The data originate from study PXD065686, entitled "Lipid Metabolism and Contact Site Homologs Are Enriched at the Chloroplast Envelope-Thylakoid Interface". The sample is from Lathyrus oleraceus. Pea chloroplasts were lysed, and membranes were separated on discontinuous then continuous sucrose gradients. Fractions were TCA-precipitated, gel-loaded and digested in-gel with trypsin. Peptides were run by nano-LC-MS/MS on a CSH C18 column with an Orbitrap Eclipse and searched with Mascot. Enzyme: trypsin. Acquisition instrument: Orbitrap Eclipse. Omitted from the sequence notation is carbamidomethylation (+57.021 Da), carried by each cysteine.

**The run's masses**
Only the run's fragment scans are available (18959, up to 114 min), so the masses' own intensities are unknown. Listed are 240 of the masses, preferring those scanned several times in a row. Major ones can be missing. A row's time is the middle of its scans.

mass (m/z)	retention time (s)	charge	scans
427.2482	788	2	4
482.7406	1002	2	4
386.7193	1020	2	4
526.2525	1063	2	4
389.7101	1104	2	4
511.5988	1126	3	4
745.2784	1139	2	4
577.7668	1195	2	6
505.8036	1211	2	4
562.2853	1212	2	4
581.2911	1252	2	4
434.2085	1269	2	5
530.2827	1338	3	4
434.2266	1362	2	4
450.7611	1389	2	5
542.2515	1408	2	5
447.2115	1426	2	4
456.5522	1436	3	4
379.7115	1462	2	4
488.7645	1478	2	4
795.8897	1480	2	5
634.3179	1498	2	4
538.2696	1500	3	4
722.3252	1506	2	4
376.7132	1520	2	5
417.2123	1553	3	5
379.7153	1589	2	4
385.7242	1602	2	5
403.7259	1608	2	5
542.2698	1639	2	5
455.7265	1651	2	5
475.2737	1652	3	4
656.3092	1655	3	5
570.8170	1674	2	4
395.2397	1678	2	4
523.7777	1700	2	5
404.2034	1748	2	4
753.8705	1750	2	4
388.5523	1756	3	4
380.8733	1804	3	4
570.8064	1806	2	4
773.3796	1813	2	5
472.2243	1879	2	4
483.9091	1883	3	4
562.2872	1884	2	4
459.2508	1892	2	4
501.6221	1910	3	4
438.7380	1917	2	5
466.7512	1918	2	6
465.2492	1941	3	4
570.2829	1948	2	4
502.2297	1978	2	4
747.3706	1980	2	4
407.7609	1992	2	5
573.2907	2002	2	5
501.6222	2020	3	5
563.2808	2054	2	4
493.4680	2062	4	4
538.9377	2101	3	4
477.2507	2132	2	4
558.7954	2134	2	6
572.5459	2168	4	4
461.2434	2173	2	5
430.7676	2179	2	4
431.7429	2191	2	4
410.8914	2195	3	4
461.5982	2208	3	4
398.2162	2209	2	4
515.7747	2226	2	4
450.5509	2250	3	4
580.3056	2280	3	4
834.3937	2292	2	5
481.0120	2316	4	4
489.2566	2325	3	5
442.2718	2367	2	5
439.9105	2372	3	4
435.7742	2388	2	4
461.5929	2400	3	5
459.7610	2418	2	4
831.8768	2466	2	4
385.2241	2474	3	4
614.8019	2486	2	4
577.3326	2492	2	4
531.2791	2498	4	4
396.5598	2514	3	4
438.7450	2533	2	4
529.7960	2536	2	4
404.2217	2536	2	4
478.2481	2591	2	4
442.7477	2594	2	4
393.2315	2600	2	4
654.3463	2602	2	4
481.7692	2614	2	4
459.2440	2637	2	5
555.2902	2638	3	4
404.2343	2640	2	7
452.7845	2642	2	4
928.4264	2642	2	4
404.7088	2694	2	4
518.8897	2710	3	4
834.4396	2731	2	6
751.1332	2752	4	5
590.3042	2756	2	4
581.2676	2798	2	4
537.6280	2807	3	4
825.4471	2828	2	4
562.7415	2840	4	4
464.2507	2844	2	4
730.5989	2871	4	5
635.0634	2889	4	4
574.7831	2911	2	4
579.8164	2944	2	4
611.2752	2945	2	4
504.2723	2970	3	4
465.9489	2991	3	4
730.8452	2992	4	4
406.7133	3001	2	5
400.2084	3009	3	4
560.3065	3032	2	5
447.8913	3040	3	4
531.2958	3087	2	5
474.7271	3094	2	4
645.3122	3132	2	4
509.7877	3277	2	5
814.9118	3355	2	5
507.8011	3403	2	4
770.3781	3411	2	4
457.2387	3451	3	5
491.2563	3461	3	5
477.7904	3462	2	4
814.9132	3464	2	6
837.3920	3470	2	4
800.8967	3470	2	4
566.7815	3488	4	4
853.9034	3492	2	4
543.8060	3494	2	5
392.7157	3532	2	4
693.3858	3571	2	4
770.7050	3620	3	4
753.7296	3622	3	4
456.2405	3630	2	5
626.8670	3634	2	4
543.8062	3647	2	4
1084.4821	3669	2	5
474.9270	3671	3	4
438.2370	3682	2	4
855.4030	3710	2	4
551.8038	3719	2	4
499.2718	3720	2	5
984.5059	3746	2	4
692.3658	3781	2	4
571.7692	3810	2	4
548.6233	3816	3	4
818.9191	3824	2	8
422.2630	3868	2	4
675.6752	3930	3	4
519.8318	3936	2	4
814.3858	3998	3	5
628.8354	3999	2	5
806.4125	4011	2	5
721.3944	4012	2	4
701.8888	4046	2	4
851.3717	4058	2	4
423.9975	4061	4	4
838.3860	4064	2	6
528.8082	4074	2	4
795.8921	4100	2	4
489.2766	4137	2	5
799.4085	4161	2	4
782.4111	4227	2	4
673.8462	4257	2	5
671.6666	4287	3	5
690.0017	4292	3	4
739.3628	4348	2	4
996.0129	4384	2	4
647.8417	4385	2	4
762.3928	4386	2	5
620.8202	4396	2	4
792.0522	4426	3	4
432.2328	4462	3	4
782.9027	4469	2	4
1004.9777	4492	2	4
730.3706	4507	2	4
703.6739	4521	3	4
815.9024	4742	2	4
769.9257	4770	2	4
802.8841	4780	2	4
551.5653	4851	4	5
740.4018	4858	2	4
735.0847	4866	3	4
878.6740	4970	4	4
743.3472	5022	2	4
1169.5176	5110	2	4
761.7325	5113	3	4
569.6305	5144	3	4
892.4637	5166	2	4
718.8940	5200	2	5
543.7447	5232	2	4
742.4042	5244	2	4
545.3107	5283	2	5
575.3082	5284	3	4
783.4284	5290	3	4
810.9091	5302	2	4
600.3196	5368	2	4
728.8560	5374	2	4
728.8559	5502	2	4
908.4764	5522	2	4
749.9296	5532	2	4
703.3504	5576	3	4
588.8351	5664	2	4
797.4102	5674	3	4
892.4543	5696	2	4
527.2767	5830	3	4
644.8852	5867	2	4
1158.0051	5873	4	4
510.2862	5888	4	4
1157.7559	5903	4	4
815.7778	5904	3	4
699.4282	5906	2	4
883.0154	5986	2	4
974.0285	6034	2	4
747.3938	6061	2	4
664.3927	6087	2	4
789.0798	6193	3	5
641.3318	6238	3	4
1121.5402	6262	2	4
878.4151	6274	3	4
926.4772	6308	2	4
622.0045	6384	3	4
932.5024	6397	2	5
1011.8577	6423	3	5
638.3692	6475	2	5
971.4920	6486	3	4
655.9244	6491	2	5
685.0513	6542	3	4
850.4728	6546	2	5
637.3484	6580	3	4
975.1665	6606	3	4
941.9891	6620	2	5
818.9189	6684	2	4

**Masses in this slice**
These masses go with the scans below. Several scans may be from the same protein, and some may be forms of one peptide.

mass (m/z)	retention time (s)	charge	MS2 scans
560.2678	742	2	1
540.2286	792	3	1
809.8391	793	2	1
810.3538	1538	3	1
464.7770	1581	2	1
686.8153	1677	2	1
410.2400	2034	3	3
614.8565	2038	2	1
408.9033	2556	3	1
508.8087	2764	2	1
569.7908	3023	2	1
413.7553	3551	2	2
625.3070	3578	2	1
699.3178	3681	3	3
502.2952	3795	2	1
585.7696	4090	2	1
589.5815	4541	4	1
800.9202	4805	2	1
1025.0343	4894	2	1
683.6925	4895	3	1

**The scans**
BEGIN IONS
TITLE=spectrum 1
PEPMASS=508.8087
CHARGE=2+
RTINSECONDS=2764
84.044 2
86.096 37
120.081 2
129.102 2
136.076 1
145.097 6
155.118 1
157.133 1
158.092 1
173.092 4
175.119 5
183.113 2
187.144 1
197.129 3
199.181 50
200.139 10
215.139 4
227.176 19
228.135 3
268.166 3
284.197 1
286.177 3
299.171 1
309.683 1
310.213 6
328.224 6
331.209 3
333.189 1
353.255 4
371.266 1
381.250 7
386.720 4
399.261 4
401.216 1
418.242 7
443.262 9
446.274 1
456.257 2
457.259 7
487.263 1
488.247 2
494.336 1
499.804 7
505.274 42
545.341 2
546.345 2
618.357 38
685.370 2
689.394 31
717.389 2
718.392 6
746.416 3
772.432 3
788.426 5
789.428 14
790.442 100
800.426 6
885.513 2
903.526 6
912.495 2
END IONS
Putative peptide: LLTAISSGVR
Estimated probability: 99%
Not ruled out: none
From: Plastid-lipid-associated protein 12 (KIW84_066462, A0A9D5A8M4)
What each peak is:
175.12,y1
331.21,y3
418.24,y4
505.27,y5
618.36,y6
309.68,y6(2+)
689.39,y7
790.44,y8
903.53,y9
227.18,b2
328.22,b3
399.26,b4
158.09,y1-NH3
401.22,y4-NH3
487.26,y5-H2O
488.25,y5-NH3
772.43,y8-H2O
386.72,y8-H2O(2+)
885.51,y9-H2O
443.26,y9-H2O(2+)
310.21,b3-H2O
381.25,b4-H2O
494.34,b5-H2O
199.18,a2
371.27,a4
499.80,p-H2O(2+)
145.10,internal-TA-CO
173.09,internal-TA
187.14,internal-LT-CO
197.13,internal-LT-H2O
215.14,internal-LT
268.17,internal-LTA-H2O
286.18,internal-LTA
86.10,imm(L/I)
Probable second peptide in the scan: NLAGDVIGTR, 2+, precursor 508.28. Ions: b2 228.14, b3 299.17, y3 333.19, y4 446.27, y5 545.34, y7 717.39, y8 788.43

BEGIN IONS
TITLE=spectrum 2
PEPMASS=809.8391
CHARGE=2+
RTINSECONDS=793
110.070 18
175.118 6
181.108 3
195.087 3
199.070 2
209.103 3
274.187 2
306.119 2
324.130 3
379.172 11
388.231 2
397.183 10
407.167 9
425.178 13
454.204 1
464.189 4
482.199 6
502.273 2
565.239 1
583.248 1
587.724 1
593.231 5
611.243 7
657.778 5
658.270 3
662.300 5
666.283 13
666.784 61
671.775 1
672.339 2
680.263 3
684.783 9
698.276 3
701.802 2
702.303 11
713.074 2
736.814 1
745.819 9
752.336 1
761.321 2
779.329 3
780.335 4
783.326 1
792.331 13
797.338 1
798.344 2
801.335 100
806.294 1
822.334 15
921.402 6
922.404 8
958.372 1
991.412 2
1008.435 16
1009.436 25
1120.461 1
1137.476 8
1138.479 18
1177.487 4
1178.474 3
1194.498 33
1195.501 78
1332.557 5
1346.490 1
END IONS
Putative peptide: ESAHGESVCCNNVR
Estimated probability: 99%
Not ruled out: none
From: Uncharacterized protein (KIW84_053031, A0A9D5AG35)
What each peak is:
175.12,y1
274.19,y2
388.23,y3
502.27,y4
662.30,y5
822.33,y6
921.40,y7
1008.44,y8
1137.48,y9
1194.50,y10
666.28,y11(2+)
701.80,y12(2+)
425.18,b4
482.20,b5
611.24,b6
698.28,b7
797.34,b8
991.41,y8-NH3
199.07,b2-H2O
407.17,b4-H2O
464.19,b5-H2O
593.23,b6-H2O
680.26,b7-H2O
779.33,b8-H2O
397.18,a4
454.20,a5
583.25,a6
181.11,internal-AH-CO
195.09,internal-HG
209.10,internal-AH
306.12,internal-HGE-H2O
324.13,internal-HGE
110.07,imm(H)

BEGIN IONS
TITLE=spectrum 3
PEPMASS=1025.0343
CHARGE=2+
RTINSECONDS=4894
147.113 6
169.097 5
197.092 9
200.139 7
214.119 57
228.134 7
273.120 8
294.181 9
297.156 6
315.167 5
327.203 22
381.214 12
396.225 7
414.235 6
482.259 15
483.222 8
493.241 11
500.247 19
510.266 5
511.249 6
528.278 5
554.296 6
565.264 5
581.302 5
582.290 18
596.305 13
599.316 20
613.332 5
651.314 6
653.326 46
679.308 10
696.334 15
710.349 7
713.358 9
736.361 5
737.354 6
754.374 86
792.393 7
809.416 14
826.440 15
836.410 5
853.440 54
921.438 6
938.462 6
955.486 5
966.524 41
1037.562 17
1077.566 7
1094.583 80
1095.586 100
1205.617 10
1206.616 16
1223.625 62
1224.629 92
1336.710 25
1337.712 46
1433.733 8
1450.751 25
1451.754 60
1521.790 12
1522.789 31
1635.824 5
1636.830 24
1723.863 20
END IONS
Putative peptide: VNLSNANLEGALVTGNTSFK
Estimated probability: 99%
Not ruled out: none
From: Thylakoid lumenal 15 kDa protein 1, chloroplastic (KIW84_053625, A0A9D4WT81)
What each peak is:
147.11,y1
294.18,y2
381.21,y3
482.26,y4
596.31,y5
653.33,y6
754.37,y7
853.44,y8
966.52,y9
1037.56,y10
1094.58,y11
1223.63,y12
1336.71,y13
1450.75,y14
1521.79,y15
1635.82,y16
214.12,b2
327.20,b3
414.24,b4
528.28,b5
599.32,b6
713.36,b7
826.44,b8
955.49,b9
736.36,y7-H2O
836.41,y8-NH3
1077.57,y11-NH3
1205.62,y12-H2O
1433.73,y14-NH3
197.09,b2-NH3
396.23,b4-H2O
510.27,b5-H2O
511.25,b5-NH3
581.30,b6-H2O
582.29,b6-NH3
696.33,b7-NH3
809.42,b8-NH3
938.46,b9-NH3
200.14,internal-NL-CO
228.13,internal-NL
273.12,internal-SNA
297.16,internal-NLS-H2O
315.17,internal-NLS
1095.59,y11+i
1224.63,y12+i

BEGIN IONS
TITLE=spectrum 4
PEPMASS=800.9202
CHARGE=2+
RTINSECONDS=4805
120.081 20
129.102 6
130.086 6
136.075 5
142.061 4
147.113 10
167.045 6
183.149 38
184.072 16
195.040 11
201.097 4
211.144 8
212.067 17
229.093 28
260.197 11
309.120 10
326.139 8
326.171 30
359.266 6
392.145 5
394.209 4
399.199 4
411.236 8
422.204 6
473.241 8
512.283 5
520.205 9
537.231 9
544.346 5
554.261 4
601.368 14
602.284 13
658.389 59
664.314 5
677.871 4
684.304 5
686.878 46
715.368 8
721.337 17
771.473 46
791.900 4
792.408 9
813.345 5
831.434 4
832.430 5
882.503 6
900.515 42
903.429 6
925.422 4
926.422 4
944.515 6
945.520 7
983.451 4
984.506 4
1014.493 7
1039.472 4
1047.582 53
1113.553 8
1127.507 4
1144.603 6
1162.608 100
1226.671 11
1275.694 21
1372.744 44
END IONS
Putative peptide: NNPIDFELGGGQVIK
Estimated probability: 99%
Not ruled out: none
From: peptidylprolyl isomerase (KIW84_046115, A0A9D4XL02)
What each peak is:
147.11,y1
260.20,y2
359.27,y3
544.35,y5
601.37,y6
658.39,y7
771.47,y8
900.52,y9
1047.58,y10
1162.61,y11
1275.69,y12
1372.74,y13
686.88,y13(2+)
229.09,b2
554.26,b5
129.10,y1-H2O
130.09,y1-NH3
882.50,y9-H2O
1144.60,y11-H2O
677.87,y13-H2O(2+)
212.07,b2-NH3
309.12,b3-NH3
422.20,b4-NH3
537.23,b5-NH3
684.30,b6-NH3
813.35,b7-NH3
926.42,b8-NH3
983.45,b9-NH3
201.10,a2
792.41,p-NH3(2+)
183.15,internal-PI-CO
211.14,internal-PI
326.17,internal-PID
392.15,internal-DFE
473.24,internal-PIDF
602.28,internal-PIDFE
715.37,internal-PIDFEL
120.08,imm(F)

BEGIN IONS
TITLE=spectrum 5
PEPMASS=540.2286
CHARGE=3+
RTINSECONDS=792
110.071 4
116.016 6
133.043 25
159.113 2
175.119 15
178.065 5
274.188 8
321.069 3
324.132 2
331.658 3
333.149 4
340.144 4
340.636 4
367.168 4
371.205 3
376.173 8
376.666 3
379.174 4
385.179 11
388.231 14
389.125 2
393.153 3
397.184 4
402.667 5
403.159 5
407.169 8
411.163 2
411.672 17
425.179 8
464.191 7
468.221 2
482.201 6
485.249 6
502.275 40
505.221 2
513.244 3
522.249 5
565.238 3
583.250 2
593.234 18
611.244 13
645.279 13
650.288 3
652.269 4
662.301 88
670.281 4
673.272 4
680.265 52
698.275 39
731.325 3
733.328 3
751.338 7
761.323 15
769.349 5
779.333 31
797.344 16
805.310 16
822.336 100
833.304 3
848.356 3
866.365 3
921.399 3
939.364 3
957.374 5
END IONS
Same neutral mass as scan 2, in a different charge state and at about the same time. Recurring here: scan 2's b8, y1, y2, y3, y4, y5, y6 and y7.
Putative peptide: ESAHGESVCCNNVR
Estimated probability: 99%
Not ruled out: none
From: Uncharacterized protein (KIW84_053031, A0A9D5AG35)
What each peak is:
175.12,y1
274.19,y2
388.23,y3
502.28,y4
662.30,y5
331.66,y5(2+)
822.34,y6
411.67,y6(2+)
921.40,y7
425.18,b4
482.20,b5
611.24,b6
698.28,b7
797.34,b8
957.37,b9
371.21,y3-NH3
485.25,y4-NH3
645.28,y5-NH3
805.31,y6-NH3
403.16,y6-NH3(2+)
407.17,b4-H2O
464.19,b5-H2O
593.23,b6-H2O
680.27,b7-H2O
340.64,b7-H2O(2+)
779.33,b8-H2O
939.36,b9-H2O
397.18,a4
583.25,a6
670.28,a7
769.35,a8
321.07,internal-CC
324.13,internal-HGE
389.13,internal-CNN
411.16,internal-HGES
110.07,imm(H)
133.04,imm(C(cam))

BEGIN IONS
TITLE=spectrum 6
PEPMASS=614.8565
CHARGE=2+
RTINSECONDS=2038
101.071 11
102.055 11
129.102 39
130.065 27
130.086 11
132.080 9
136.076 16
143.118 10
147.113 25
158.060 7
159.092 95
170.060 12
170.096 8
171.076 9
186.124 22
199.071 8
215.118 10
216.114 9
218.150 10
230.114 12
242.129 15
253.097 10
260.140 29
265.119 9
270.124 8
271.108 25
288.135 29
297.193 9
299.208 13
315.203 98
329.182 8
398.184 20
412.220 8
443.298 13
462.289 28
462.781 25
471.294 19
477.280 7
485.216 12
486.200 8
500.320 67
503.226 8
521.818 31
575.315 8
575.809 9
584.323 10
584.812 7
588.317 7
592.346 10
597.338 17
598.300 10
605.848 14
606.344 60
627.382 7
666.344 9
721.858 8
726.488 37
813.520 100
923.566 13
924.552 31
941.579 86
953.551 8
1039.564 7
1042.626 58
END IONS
Putative peptide: WTQSLLGKPAK
Estimated probability: 99%
Not ruled out: none
From: Uncharacterized protein (KIW84_053031, A0A9D5AG35)
What each peak is:
147.11,y1
218.15,y2
315.20,y3
443.30,y4
500.32,y5
726.49,y7
813.52,y8
941.58,y9
471.29,y9(2+)
1042.63,y10
521.82,y10(2+)
288.14,b2
503.23,b4
129.10,y1-H2O
130.09,y1-NH3
297.19,y3-H2O
923.57,y9-H2O
924.55,y9-NH3
462.29,y9-H2O(2+)
462.78,y9-NH3(2+)
270.12,b2-H2O
398.18,b3-H2O
485.22,b4-H2O
486.20,b4-NH3
598.30,b5-H2O
260.14,a2
605.85,p-H2O(2+)
606.34,p-NH3(2+)
186.12,internal-GK
230.11,internal-TQ
299.21,internal-LGK
329.18,internal-QSL
101.07,imm(Q)
159.09,imm(W)

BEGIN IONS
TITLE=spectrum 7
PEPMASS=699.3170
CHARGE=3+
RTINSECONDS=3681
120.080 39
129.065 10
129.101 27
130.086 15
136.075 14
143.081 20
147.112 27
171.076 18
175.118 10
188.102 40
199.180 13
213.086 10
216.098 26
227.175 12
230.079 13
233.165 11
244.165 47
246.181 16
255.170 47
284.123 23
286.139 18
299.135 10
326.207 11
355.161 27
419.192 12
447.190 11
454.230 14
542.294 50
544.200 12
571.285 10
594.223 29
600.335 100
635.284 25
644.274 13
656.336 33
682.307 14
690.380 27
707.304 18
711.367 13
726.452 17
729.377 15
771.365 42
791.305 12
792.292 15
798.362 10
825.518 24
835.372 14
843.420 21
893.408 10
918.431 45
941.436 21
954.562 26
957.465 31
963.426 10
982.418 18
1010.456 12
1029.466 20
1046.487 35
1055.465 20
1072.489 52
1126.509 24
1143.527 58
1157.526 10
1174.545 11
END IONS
Putative peptide: NTPDAYM(+15.99)LQQFDNPSNPK
Estimated probability: 99%
Not ruled out: none
From: Cysteine synthase (KIW84_073094, A0A9D4VMZ2)
What each peak is:
147.11,y1
244.17,y2
542.29,y5
656.34,y6
771.37,y7
918.43,y8
1046.49,y9
1174.55,y10
216.10,b2
129.10,y1-H2O
130.09,y1-NH3
1029.47,y9-NH3
1157.53,y10-NH3
791.31,b7-H2O
792.29,b7-NH3
188.10,a2
284.12,internal-PDA
299.14,internal-NPS
447.19,internal-PDAY
594.22,internal-PDAYM(+15.99)
707.30,internal-PDAYM(+15.99)L
120.08,imm(F)
136.08,imm(Y)

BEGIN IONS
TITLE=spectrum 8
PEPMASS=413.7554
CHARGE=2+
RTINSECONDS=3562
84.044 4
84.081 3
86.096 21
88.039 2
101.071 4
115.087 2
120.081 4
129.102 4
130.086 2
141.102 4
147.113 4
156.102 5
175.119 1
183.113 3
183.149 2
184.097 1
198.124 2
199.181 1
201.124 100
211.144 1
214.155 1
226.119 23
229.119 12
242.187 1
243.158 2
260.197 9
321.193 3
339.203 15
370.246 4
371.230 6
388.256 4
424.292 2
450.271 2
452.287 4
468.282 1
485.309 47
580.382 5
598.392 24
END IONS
Putative peptide: DILPQIK
Estimated probability: 99%
Not ruled out: none
From: Cytochrome P450 monooxygenase 37 (KIW84_044339, A0A9D5AVA3)
What each peak is:
147.11,y1
260.20,y2
388.26,y3
485.31,y4
243.16,y4(2+)
598.39,y5
229.12,b2
129.10,y1-H2O
130.09,y1-NH3
242.19,y2-H2O
370.25,y3-H2O
371.23,y3-NH3
468.28,y4-NH3
88.04,a1
201.12,a2
183.15,internal-LP-CO
198.12,internal-PQ-CO
211.14,internal-LP
226.12,internal-PQ
339.20,internal-LPQ
452.29,internal-ILPQ
84.04,imm(Q-NH3)
84.08,imm(K-NH3)
86.10,imm(L/I)
101.07,imm(Q)

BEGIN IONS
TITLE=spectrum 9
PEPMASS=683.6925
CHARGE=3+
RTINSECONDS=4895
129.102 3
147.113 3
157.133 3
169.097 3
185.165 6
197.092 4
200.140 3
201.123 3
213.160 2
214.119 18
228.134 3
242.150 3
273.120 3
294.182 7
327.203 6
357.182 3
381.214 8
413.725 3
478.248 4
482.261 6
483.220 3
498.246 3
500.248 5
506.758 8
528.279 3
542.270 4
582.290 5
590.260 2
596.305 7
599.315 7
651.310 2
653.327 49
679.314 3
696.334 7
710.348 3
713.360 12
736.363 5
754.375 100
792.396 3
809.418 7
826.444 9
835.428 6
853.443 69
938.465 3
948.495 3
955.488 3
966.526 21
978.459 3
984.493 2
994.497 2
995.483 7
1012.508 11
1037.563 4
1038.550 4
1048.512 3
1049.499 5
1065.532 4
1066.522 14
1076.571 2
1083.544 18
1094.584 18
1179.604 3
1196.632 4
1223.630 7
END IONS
The same neutral mass as scan 3, in a different charge state and at about the same time. Recurring here: that scan's y5, y6, y7, y8, y9, y10, y11 and y12.
Putative peptide: VNLSNANLEGALVTGNTSFK
Estimated probability: 99%
Not ruled out: none
From: Thylakoid lumenal 15 kDa protein 1, chloroplastic (KIW84_053625, A0A9D4WT81)
What each peak is:
147.11,y1
294.18,y2
381.21,y3
482.26,y4
596.31,y5
653.33,y6
754.38,y7
853.44,y8
966.53,y9
1037.56,y10
1094.58,y11
1223.63,y12
214.12,b2
327.20,b3
528.28,b5
599.32,b6
713.36,b7
826.44,b8
955.49,b9
1012.51,b10
1083.54,b11
1196.63,b12
129.10,y1-H2O
736.36,y7-H2O
835.43,y8-H2O
1076.57,y11-H2O
197.09,b2-NH3
582.29,b6-NH3
696.33,b7-NH3
809.42,b8-NH3
938.47,b9-NH3
994.50,b10-H2O
995.48,b10-NH3
1065.53,b11-H2O
1066.52,b11-NH3
1179.60,b12-NH3
185.17,internal-LV-CO
200.14,internal-NL-CO
201.12,internal-LS
213.16,internal-LV
228.13,internal-NL
242.15,internal-GAL
273.12,internal-SNA

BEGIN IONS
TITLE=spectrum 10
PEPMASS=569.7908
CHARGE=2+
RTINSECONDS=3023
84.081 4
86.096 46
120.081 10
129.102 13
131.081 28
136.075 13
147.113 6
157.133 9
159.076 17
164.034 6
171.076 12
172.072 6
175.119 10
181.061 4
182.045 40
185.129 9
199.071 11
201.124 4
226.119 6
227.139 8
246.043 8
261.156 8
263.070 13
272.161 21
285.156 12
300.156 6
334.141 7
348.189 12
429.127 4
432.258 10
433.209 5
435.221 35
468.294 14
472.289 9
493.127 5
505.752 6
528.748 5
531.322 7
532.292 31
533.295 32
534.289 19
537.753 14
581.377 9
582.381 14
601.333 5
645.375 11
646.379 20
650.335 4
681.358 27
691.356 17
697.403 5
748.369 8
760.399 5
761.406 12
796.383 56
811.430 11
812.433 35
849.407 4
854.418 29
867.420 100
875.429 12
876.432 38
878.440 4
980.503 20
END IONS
Putative peptide: SAIADFVSSNK
Estimated probability: 99%
Not ruled out: none
From: Protein disulfide-isomerase (KIW84_057702, A0A9D4X3V5)
What each peak is:
147.11,y1
261.16,y2
348.19,y3
435.22,y4
534.29,y5
681.36,y6
796.38,y7
867.42,y8
980.50,y9
159.08,b2
272.16,b3
129.10,y1-H2O
849.41,y8-H2O
131.08,a2
157.13,internal-AI-CO
185.13,internal-AI
300.16,internal-IAD
334.14,internal-ADF
433.21,internal-ADFV
84.08,imm(K-NH3)
86.10,imm(L/I)
120.08,imm(F)

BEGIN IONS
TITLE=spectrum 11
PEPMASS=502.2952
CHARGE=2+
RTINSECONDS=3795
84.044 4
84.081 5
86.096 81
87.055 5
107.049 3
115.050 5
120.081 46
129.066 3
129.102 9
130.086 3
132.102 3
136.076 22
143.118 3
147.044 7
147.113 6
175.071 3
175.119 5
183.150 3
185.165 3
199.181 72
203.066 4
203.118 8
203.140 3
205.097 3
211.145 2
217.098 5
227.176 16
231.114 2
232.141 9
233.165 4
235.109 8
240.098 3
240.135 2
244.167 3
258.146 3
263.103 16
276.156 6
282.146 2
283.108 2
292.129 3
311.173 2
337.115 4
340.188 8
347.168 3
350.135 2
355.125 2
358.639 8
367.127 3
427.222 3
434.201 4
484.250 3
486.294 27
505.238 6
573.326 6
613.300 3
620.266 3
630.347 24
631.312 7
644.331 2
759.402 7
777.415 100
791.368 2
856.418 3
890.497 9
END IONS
Putative peptide: IIFGSPLEK
Estimated probability: 99%
Not ruled out: none
From: Protein root UVB sensitive 5 (KIW84_034206, A0A9D4Y0P6)
What each peak is:
147.11,y1
276.16,y2
486.29,y4
573.33,y5
630.35,y6
777.42,y7
890.50,y8
227.18,b2
129.10,y1-H2O
130.09,y1-NH3
258.15,y2-H2O
759.40,y7-H2O
199.18,a2
183.15,internal-PL-CO
205.10,internal-FG
211.15,internal-PL
292.13,internal-FGS
340.19,internal-PLE
427.22,internal-SPLE
84.04,imm(E-H2O)
84.08,imm(K-NH3)
86.10,imm(L/I)
120.08,imm(F)

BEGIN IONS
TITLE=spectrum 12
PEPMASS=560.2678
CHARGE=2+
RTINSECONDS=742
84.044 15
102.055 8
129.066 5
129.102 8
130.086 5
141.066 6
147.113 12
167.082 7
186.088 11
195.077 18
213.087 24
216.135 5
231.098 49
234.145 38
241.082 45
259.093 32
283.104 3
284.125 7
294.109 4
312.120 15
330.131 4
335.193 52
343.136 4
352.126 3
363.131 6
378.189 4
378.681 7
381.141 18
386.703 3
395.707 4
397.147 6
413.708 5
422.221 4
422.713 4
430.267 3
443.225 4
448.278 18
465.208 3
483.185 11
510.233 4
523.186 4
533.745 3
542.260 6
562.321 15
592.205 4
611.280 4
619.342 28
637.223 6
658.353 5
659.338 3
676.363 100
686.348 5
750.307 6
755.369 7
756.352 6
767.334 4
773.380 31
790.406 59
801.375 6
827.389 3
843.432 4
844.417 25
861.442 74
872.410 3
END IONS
Putative peptide: EEANGGNLTSK
Estimated probability: 99%
Not ruled out: none
From: Uncharacterized protein (KIW84_053031, A0A9D5AG35)
What each peak is:
147.11,y1
234.15,y2
335.19,y3
448.28,y4
562.32,y5
619.34,y6
676.36,y7
790.41,y8
395.71,y8(2+)
861.44,y9
259.09,b2
330.13,b3
129.10,y1-H2O
130.09,y1-NH3
216.14,y2-H2O
430.27,y4-H2O
658.35,y7-H2O
659.34,y7-NH3
773.38,y8-NH3
386.70,y8-H2O(2+)
843.43,y9-H2O
844.42,y9-NH3
422.22,y9-H2O(2+)
422.71,y9-NH3(2+)
241.08,b2-H2O
312.12,b3-H2O
483.19,b5-H2O
767.33,b8-H2O
102.06,a1
231.10,a2
186.09,internal-AN
343.14,internal-NGGN
84.04,imm(E-H2O)

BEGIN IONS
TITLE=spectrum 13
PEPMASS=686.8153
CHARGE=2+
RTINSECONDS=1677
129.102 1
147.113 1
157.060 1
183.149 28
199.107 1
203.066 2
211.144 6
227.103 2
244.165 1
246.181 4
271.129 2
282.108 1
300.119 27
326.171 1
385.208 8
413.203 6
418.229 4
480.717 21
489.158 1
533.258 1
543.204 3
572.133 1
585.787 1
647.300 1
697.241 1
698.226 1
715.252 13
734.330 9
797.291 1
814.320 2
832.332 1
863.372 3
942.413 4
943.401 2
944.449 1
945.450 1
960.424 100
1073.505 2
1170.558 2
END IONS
Putative peptide: SDPIPESNDGDVK
Estimated probability: 99%
Not ruled out: none
From: Protein disulfide-isomerase (KIW84_057702, A0A9D4X3V5)
What each peak is:
147.11,y1
246.18,y2
418.23,y4
533.26,y5
647.30,y6
734.33,y7
863.37,y8
960.42,y9
480.72,y9(2+)
1073.51,y10
1170.56,y11
585.79,y11(2+)
203.07,b2
300.12,b3
413.20,b4
129.10,y1-H2O
942.41,y9-H2O
943.40,y9-NH3
282.11,b3-H2O
385.21,a4
183.15,internal-PI-CO
199.11,internal-PE-CO
211.14,internal-PI
227.10,internal-PE
326.17,internal-DPI
543.20,internal-PESND

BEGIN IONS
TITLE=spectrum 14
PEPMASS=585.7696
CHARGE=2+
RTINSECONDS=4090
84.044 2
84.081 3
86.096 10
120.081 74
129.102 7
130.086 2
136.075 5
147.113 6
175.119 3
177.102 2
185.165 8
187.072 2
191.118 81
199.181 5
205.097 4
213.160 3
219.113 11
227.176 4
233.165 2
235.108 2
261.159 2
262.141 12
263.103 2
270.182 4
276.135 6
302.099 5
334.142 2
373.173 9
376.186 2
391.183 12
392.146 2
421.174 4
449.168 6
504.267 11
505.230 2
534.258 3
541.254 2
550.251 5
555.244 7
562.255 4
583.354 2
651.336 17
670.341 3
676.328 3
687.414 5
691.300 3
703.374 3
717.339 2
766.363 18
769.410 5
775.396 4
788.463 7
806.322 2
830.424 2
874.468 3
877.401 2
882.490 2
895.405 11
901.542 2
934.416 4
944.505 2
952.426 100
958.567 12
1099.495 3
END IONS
Putative peptide: AFGEDFLEDK
Estimated probability: 99%
Not ruled out: none
From: Protein disulfide-isomerase (KIW84_057702, A0A9D4X3V5)
What each peak is:
147.11,y1
262.14,y2
391.18,y3
504.27,y4
651.34,y5
766.36,y6
895.41,y7
952.43,y8
1099.50,y9
550.25,y9(2+)
219.11,b2
276.14,b3
129.10,y1-H2O
130.09,y1-NH3
373.17,y3-H2O
877.40,y7-H2O
934.42,y8-H2O
191.12,a2
177.10,internal-FG-CO
187.07,internal-GE
205.10,internal-FG
233.17,internal-FL-CO
235.11,internal-DF-CO
261.16,internal-FL
263.10,internal-DF
302.10,internal-GED
334.14,internal-FGE
376.19,internal-DFL
392.15,internal-EDF
449.17,internal-FGED
505.23,internal-EDFL
84.04,imm(E-H2O)
84.08,imm(K-NH3)
86.10,imm(L/I)
120.08,imm(F)

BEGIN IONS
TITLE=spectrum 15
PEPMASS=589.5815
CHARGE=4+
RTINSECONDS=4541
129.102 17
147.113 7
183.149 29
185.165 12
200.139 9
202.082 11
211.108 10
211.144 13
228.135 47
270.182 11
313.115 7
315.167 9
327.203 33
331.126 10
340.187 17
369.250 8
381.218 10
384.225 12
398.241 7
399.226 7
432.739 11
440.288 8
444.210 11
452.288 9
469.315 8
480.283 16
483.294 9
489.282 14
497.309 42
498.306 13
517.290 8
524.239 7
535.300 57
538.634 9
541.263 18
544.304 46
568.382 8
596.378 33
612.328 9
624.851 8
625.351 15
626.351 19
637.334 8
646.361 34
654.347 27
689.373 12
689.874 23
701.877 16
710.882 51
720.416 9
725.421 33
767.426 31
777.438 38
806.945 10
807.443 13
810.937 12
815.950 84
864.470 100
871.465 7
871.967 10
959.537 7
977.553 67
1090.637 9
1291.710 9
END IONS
Putative peptide: VQVIGVEPLESNILSGGKPGPHK
Estimated probability: 99%
Not ruled out: none
From: Cysteine synthase (KIW84_073094, A0A9D4VMZ2)
What each peak is:
147.11,y1
535.30,y5
720.42,y7
777.44,y8
864.47,y9
432.74,y9(2+)
977.55,y10
489.28,y10(2+)
1090.64,y11
1291.71,y13
646.36,y13(2+)
710.88,y14(2+)
767.43,y15(2+)
815.95,y16(2+)
544.30,y16(3+)
228.14,b2
327.20,b3
440.29,b4
497.31,b5
596.38,b6
725.42,b7
959.54,b19(2+)
129.10,y1-H2O
701.88,y14-H2O(2+)
806.95,y16-H2O(2+)
807.44,y16-NH3(2+)
871.47,y17-H2O(2+)
211.11,b2-NH3
480.28,b5-NH3
200.14,a2
469.32,a5
568.38,a6
183.15,internal-PL-CO
202.08,internal-SN
211.14,internal-PL
270.18,internal-VIG
313.12,internal-ESN-H2O
315.17,internal-SNI
331.13,internal-ESN
340.19,internal-EPL
369.25,internal-VIGV
398.24,internal-QVIG
399.23,internal-IGVE
444.21,internal-LESN
541.26,internal-PLESN
654.35,internal-PLESNI
871.97,y17-H2O(2+)+i

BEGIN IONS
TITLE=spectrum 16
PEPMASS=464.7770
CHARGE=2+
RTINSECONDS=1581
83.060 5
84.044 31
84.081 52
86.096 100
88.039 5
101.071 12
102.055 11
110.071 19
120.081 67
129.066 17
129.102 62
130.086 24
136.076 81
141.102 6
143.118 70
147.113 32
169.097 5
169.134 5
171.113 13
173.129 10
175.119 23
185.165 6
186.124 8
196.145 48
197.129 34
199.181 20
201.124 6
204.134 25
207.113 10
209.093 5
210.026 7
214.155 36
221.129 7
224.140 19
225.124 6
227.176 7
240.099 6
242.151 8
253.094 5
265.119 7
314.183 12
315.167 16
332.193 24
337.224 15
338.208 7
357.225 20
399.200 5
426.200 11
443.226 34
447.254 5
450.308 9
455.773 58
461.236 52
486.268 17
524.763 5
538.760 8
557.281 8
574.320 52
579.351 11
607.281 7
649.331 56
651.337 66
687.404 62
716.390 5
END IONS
Putative peptide: QILIEQGK
Estimated probability: 99%
Not ruled out: none
From: serine--tRNA ligase (KIW84_051679, A0A9D4WMQ7)
What each peak is:
147.11,y1
204.13,y2
332.19,y3
461.24,y4
574.32,y5
687.40,y6
242.15,b2
129.10,y1-H2O
130.09,y1-NH3
186.12,y2-H2O
314.18,y3-H2O
315.17,y3-NH3
443.23,y4-H2O
224.14,b2-H2O
225.12,b2-NH3
337.22,b3-H2O
338.21,b3-NH3
450.31,b4-H2O
579.35,b5-H2O
101.07,a1
214.16,a2
455.77,p-H2O(2+)
199.18,internal-IL-CO
227.18,internal-IL
84.04,imm(E-H2O)
84.08,imm(K-NH3)
86.10,imm(L/I)
102.06,imm(E)

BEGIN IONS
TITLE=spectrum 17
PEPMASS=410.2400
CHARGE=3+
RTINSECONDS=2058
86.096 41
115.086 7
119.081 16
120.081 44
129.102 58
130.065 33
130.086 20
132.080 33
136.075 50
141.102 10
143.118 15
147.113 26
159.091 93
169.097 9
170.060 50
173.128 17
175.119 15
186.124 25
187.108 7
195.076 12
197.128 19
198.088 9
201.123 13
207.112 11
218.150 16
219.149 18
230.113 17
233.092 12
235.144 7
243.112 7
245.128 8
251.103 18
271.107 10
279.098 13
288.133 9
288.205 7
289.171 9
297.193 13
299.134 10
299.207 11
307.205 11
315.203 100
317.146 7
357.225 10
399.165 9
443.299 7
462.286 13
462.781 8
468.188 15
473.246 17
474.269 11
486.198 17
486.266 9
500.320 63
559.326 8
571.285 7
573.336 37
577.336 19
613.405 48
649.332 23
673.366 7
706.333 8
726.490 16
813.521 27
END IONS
The same neutral mass as scan 6, in a different charge state and at about the same time. The peaks in common include scan 6's b2, y1, y2, y3, y4, y5, y7 and y8.
Putative peptide: WTQSLLGKPAK
Estimated probability: 99%
Not ruled out: none
From: Uncharacterized protein (KIW84_053031, A0A9D5AG35)
What each peak is:
147.11,y1
218.15,y2
315.20,y3
443.30,y4
500.32,y5
613.41,y6
307.21,y6(2+)
726.49,y7
813.52,y8
288.13,b2
129.10,y1-H2O
130.09,y1-NH3
201.12,y2-NH3
297.19,y3-H2O
462.29,y9-H2O(2+)
462.78,y9-NH3(2+)
399.17,b3-NH3
486.20,b4-NH3
141.10,internal-PA-CO
169.10,internal-PA
186.12,internal-GK
230.11,internal-TQ
299.13,internal-TQS-H2O
299.21,internal-LGK
317.15,internal-TQS
86.10,imm(L/I)
159.09,imm(W)

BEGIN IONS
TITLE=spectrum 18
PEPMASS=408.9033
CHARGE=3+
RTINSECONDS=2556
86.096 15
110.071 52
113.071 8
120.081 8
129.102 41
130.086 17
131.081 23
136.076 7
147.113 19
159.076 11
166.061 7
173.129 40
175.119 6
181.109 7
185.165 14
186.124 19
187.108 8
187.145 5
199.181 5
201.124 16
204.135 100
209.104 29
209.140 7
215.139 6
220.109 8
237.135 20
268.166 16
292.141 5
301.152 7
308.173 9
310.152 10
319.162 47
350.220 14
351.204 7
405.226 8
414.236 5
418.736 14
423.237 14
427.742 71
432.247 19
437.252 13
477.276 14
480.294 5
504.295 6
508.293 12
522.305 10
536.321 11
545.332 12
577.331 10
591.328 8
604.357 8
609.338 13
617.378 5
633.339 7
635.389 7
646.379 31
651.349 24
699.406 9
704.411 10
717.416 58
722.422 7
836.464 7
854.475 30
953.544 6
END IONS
Putative peptide: ASLVHATLIDGK
Estimated probability: 99%
Not ruled out: none
From: Cytochrome P450 monooxygenase 37 (KIW84_044339, A0A9D5AVA3)
What each peak is:
147.11,y1
204.14,y2
319.16,y3
432.25,y4
545.33,y5
646.38,y6
717.42,y7
854.48,y8
427.74,y8(2+)
953.54,y9
477.28,y9(2+)
577.33,y11(2+)
159.08,b2
508.29,b5
129.10,y1-H2O
130.09,y1-NH3
186.12,y2-H2O
187.11,y2-NH3
301.15,y3-H2O
414.24,y4-H2O
699.41,y7-H2O
836.46,y8-H2O
418.74,y8-H2O(2+)
131.08,a2
480.29,a5
173.13,internal-SL-CO
181.11,internal-HA-CO
187.15,internal-TL-CO
201.12,internal-SL
209.10,internal-HA
209.14,internal-VH-CO
215.14,internal-TL
237.14,internal-VH
292.14,internal-HAT-H2O
308.17,internal-VHA
310.15,internal-HAT
350.22,internal-LVH
423.24,internal-HATL
437.25,internal-SLVH
86.10,imm(L/I)
110.07,imm(H)

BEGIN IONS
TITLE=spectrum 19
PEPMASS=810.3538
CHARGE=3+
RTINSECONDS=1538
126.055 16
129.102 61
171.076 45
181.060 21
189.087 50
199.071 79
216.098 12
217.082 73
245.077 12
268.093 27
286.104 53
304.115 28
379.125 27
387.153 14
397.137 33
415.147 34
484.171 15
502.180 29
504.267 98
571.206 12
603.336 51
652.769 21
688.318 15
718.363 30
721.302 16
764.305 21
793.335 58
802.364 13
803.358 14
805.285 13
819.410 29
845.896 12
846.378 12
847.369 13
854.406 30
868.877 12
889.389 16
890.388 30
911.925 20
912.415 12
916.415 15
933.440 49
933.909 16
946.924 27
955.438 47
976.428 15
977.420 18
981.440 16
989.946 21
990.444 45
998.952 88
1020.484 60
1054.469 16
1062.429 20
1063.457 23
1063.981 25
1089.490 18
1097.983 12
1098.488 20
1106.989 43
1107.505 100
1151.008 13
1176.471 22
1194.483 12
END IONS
Putative peptide: ESSESSDTKENQSSNTDVKDEL
Estimated probability: 99%
Not ruled out: none
From: Protein disulfide-isomerase (KIW84_057702, A0A9D4X3V5)
What each peak is:
504.27,y4
603.34,y5
718.36,y6
819.41,y7
1020.48,y9
854.41,y15(2+)
911.93,y16(2+)
955.44,y17(2+)
998.95,y18(2+)
1106.99,y20(2+)
217.08,b2
304.12,b3
1194.48,b11
845.90,y15-NH3(2+)
946.92,y17-NH3(2+)
989.95,y18-H2O(2+)
990.44,y18-NH3(2+)
1054.47,y19-H2O(2+)
1097.98,y20-H2O(2+)
199.07,b2-H2O
286.10,b3-H2O
415.15,b4-H2O
502.18,b5-H2O
805.29,b8-H2O
1062.43,b10-H2O
1176.47,b11-H2O
652.77,b12-H2O(2+)
189.09,a2
216.10,internal-QS
245.08,internal-DE
1098.49,y20-H2O(2+)+i

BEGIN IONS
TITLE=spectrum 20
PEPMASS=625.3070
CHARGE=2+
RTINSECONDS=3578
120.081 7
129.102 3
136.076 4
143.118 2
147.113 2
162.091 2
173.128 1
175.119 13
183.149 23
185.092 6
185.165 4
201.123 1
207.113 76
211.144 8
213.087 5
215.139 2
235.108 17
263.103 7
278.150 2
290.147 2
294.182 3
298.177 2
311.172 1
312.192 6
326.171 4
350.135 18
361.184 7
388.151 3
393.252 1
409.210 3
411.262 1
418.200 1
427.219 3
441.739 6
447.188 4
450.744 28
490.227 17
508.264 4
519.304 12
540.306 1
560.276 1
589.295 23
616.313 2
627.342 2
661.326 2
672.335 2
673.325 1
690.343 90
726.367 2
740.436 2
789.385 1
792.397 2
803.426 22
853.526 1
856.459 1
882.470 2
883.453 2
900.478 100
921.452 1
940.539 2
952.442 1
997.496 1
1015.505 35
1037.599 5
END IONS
Putative peptide: SFDPITVEADR
Estimated probability: 99%
Not ruled out: none
From: Protein disulfide-isomerase (KIW84_057702, A0A9D4X3V5)
What each peak is:
175.12,y1
290.15,y2
361.18,y3
490.23,y4
589.30,y5
690.34,y6
803.43,y7
900.48,y8
450.74,y8(2+)
1015.51,y9
235.11,b2
350.14,b3
447.19,b4
560.28,b5
661.33,b6
672.34,y6-H2O
882.47,y8-H2O
883.45,y8-NH3
441.74,y8-H2O(2+)
997.50,y9-H2O
207.11,a2
173.13,internal-TV-CO
183.15,internal-PI-CO
185.09,internal-DP-CO
201.12,internal-TV
211.14,internal-PI
213.09,internal-DP
215.14,internal-IT
263.10,internal-FD
294.18,internal-PIT-H2O
312.19,internal-PIT
326.17,internal-DPI
411.26,internal-PITV
427.22,internal-DPIT
540.31,internal-PITVE
120.08,imm(F)

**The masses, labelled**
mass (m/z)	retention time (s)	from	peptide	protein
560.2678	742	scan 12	EEANGGNLTSK	Uncharacterized protein (A0A9D5AG35)
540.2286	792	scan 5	ESAHGESVCCNNVR	Uncharacterized protein (A0A9D5AG35)
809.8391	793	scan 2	ESAHGESVCCNNVR	Uncharacterized protein (A0A9D5AG35)
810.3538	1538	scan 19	ESSESSDTKENQSSNTDVKDEL	Protein disulfide-isomerase (A0A9D4X3V5)
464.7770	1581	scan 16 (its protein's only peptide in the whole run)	QILIEQGK	serine--tRNA ligase (A0A9D4WMQ7) (rests on one peptide)
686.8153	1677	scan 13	SDPIPESNDGDVK	Protein disulfide-isomerase (A0A9D4X3V5)
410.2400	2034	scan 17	WTQSLLGKPAK	Uncharacterized protein (A0A9D5AG35)
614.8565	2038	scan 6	WTQSLLGKPAK	Uncharacterized protein (A0A9D5AG35)
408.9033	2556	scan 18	ASLVHATLIDGK	Cytochrome P450 monooxygenase 37 (A0A9D5AVA3)
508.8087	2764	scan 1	LLTAISSGVR	Plastid-lipid-associated protein 12 (A0A9D5A8M4)
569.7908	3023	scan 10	SAIADFVSSNK	Protein disulfide-isomerase (A0A9D4X3V5)
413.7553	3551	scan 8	DILPQIK	Cytochrome P450 monooxygenase 37 (A0A9D5AVA3)
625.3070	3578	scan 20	SFDPITVEADR	Protein disulfide-isomerase (A0A9D4X3V5)
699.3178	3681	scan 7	NTPDAYM(+15.99)LQQFDNPSNPK	Cysteine synthase (A0A9D4VMZ2)
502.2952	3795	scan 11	IIFGSPLEK	Protein root UVB sensitive 5 (A0A9D4Y0P6)
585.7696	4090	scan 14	AFGEDFLEDK	Protein disulfide-isomerase (A0A9D4X3V5)
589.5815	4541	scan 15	VQVIGVEPLESNILSGGKPGPHK	Cysteine synthase (A0A9D4VMZ2)
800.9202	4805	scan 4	NNPIDFELGGGQVIK	peptidylprolyl isomerase (A0A9D4XL02)
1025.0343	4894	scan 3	VNLSNANLEGALVTGNTSFK	Thylakoid lumenal 15 kDa protein 1, chloroplastic (A0A9D4WT81)
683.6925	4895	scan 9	VNLSNANLEGALVTGNTSFK	Thylakoid lumenal 15 kDa protein 1, chloroplastic (A0A9D4WT81)

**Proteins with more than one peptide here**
- Scans 2, 5, 6, 12 and 17: 3 peptides of Uncharacterized protein (KIW84_053031, A0A9D5AG35). These scans cover residues 116-137 and 189-202 of its 246 residues.
- Scans 7 and 15: 2 peptides of Cysteine synthase (KIW84_073094, A0A9D4VMZ2). These scans cover residues 201-218 and 263-285 of its 385 residues.
- Scans 8 and 18: 2 peptides of Cytochrome P450 monooxygenase 37 (KIW84_044339, A0A9D5AVA3). These scans cover residues 174-185 and 407-413 of its 436 residues.
- Scans 10, 13, 14, 19 and 20: 5 peptides of Protein disulfide-isomerase (KIW84_057702, A0A9D4X3V5). These scans cover residues 277-287, 392-401, 408-420, 502-512 and 547-568 of its 568 residues.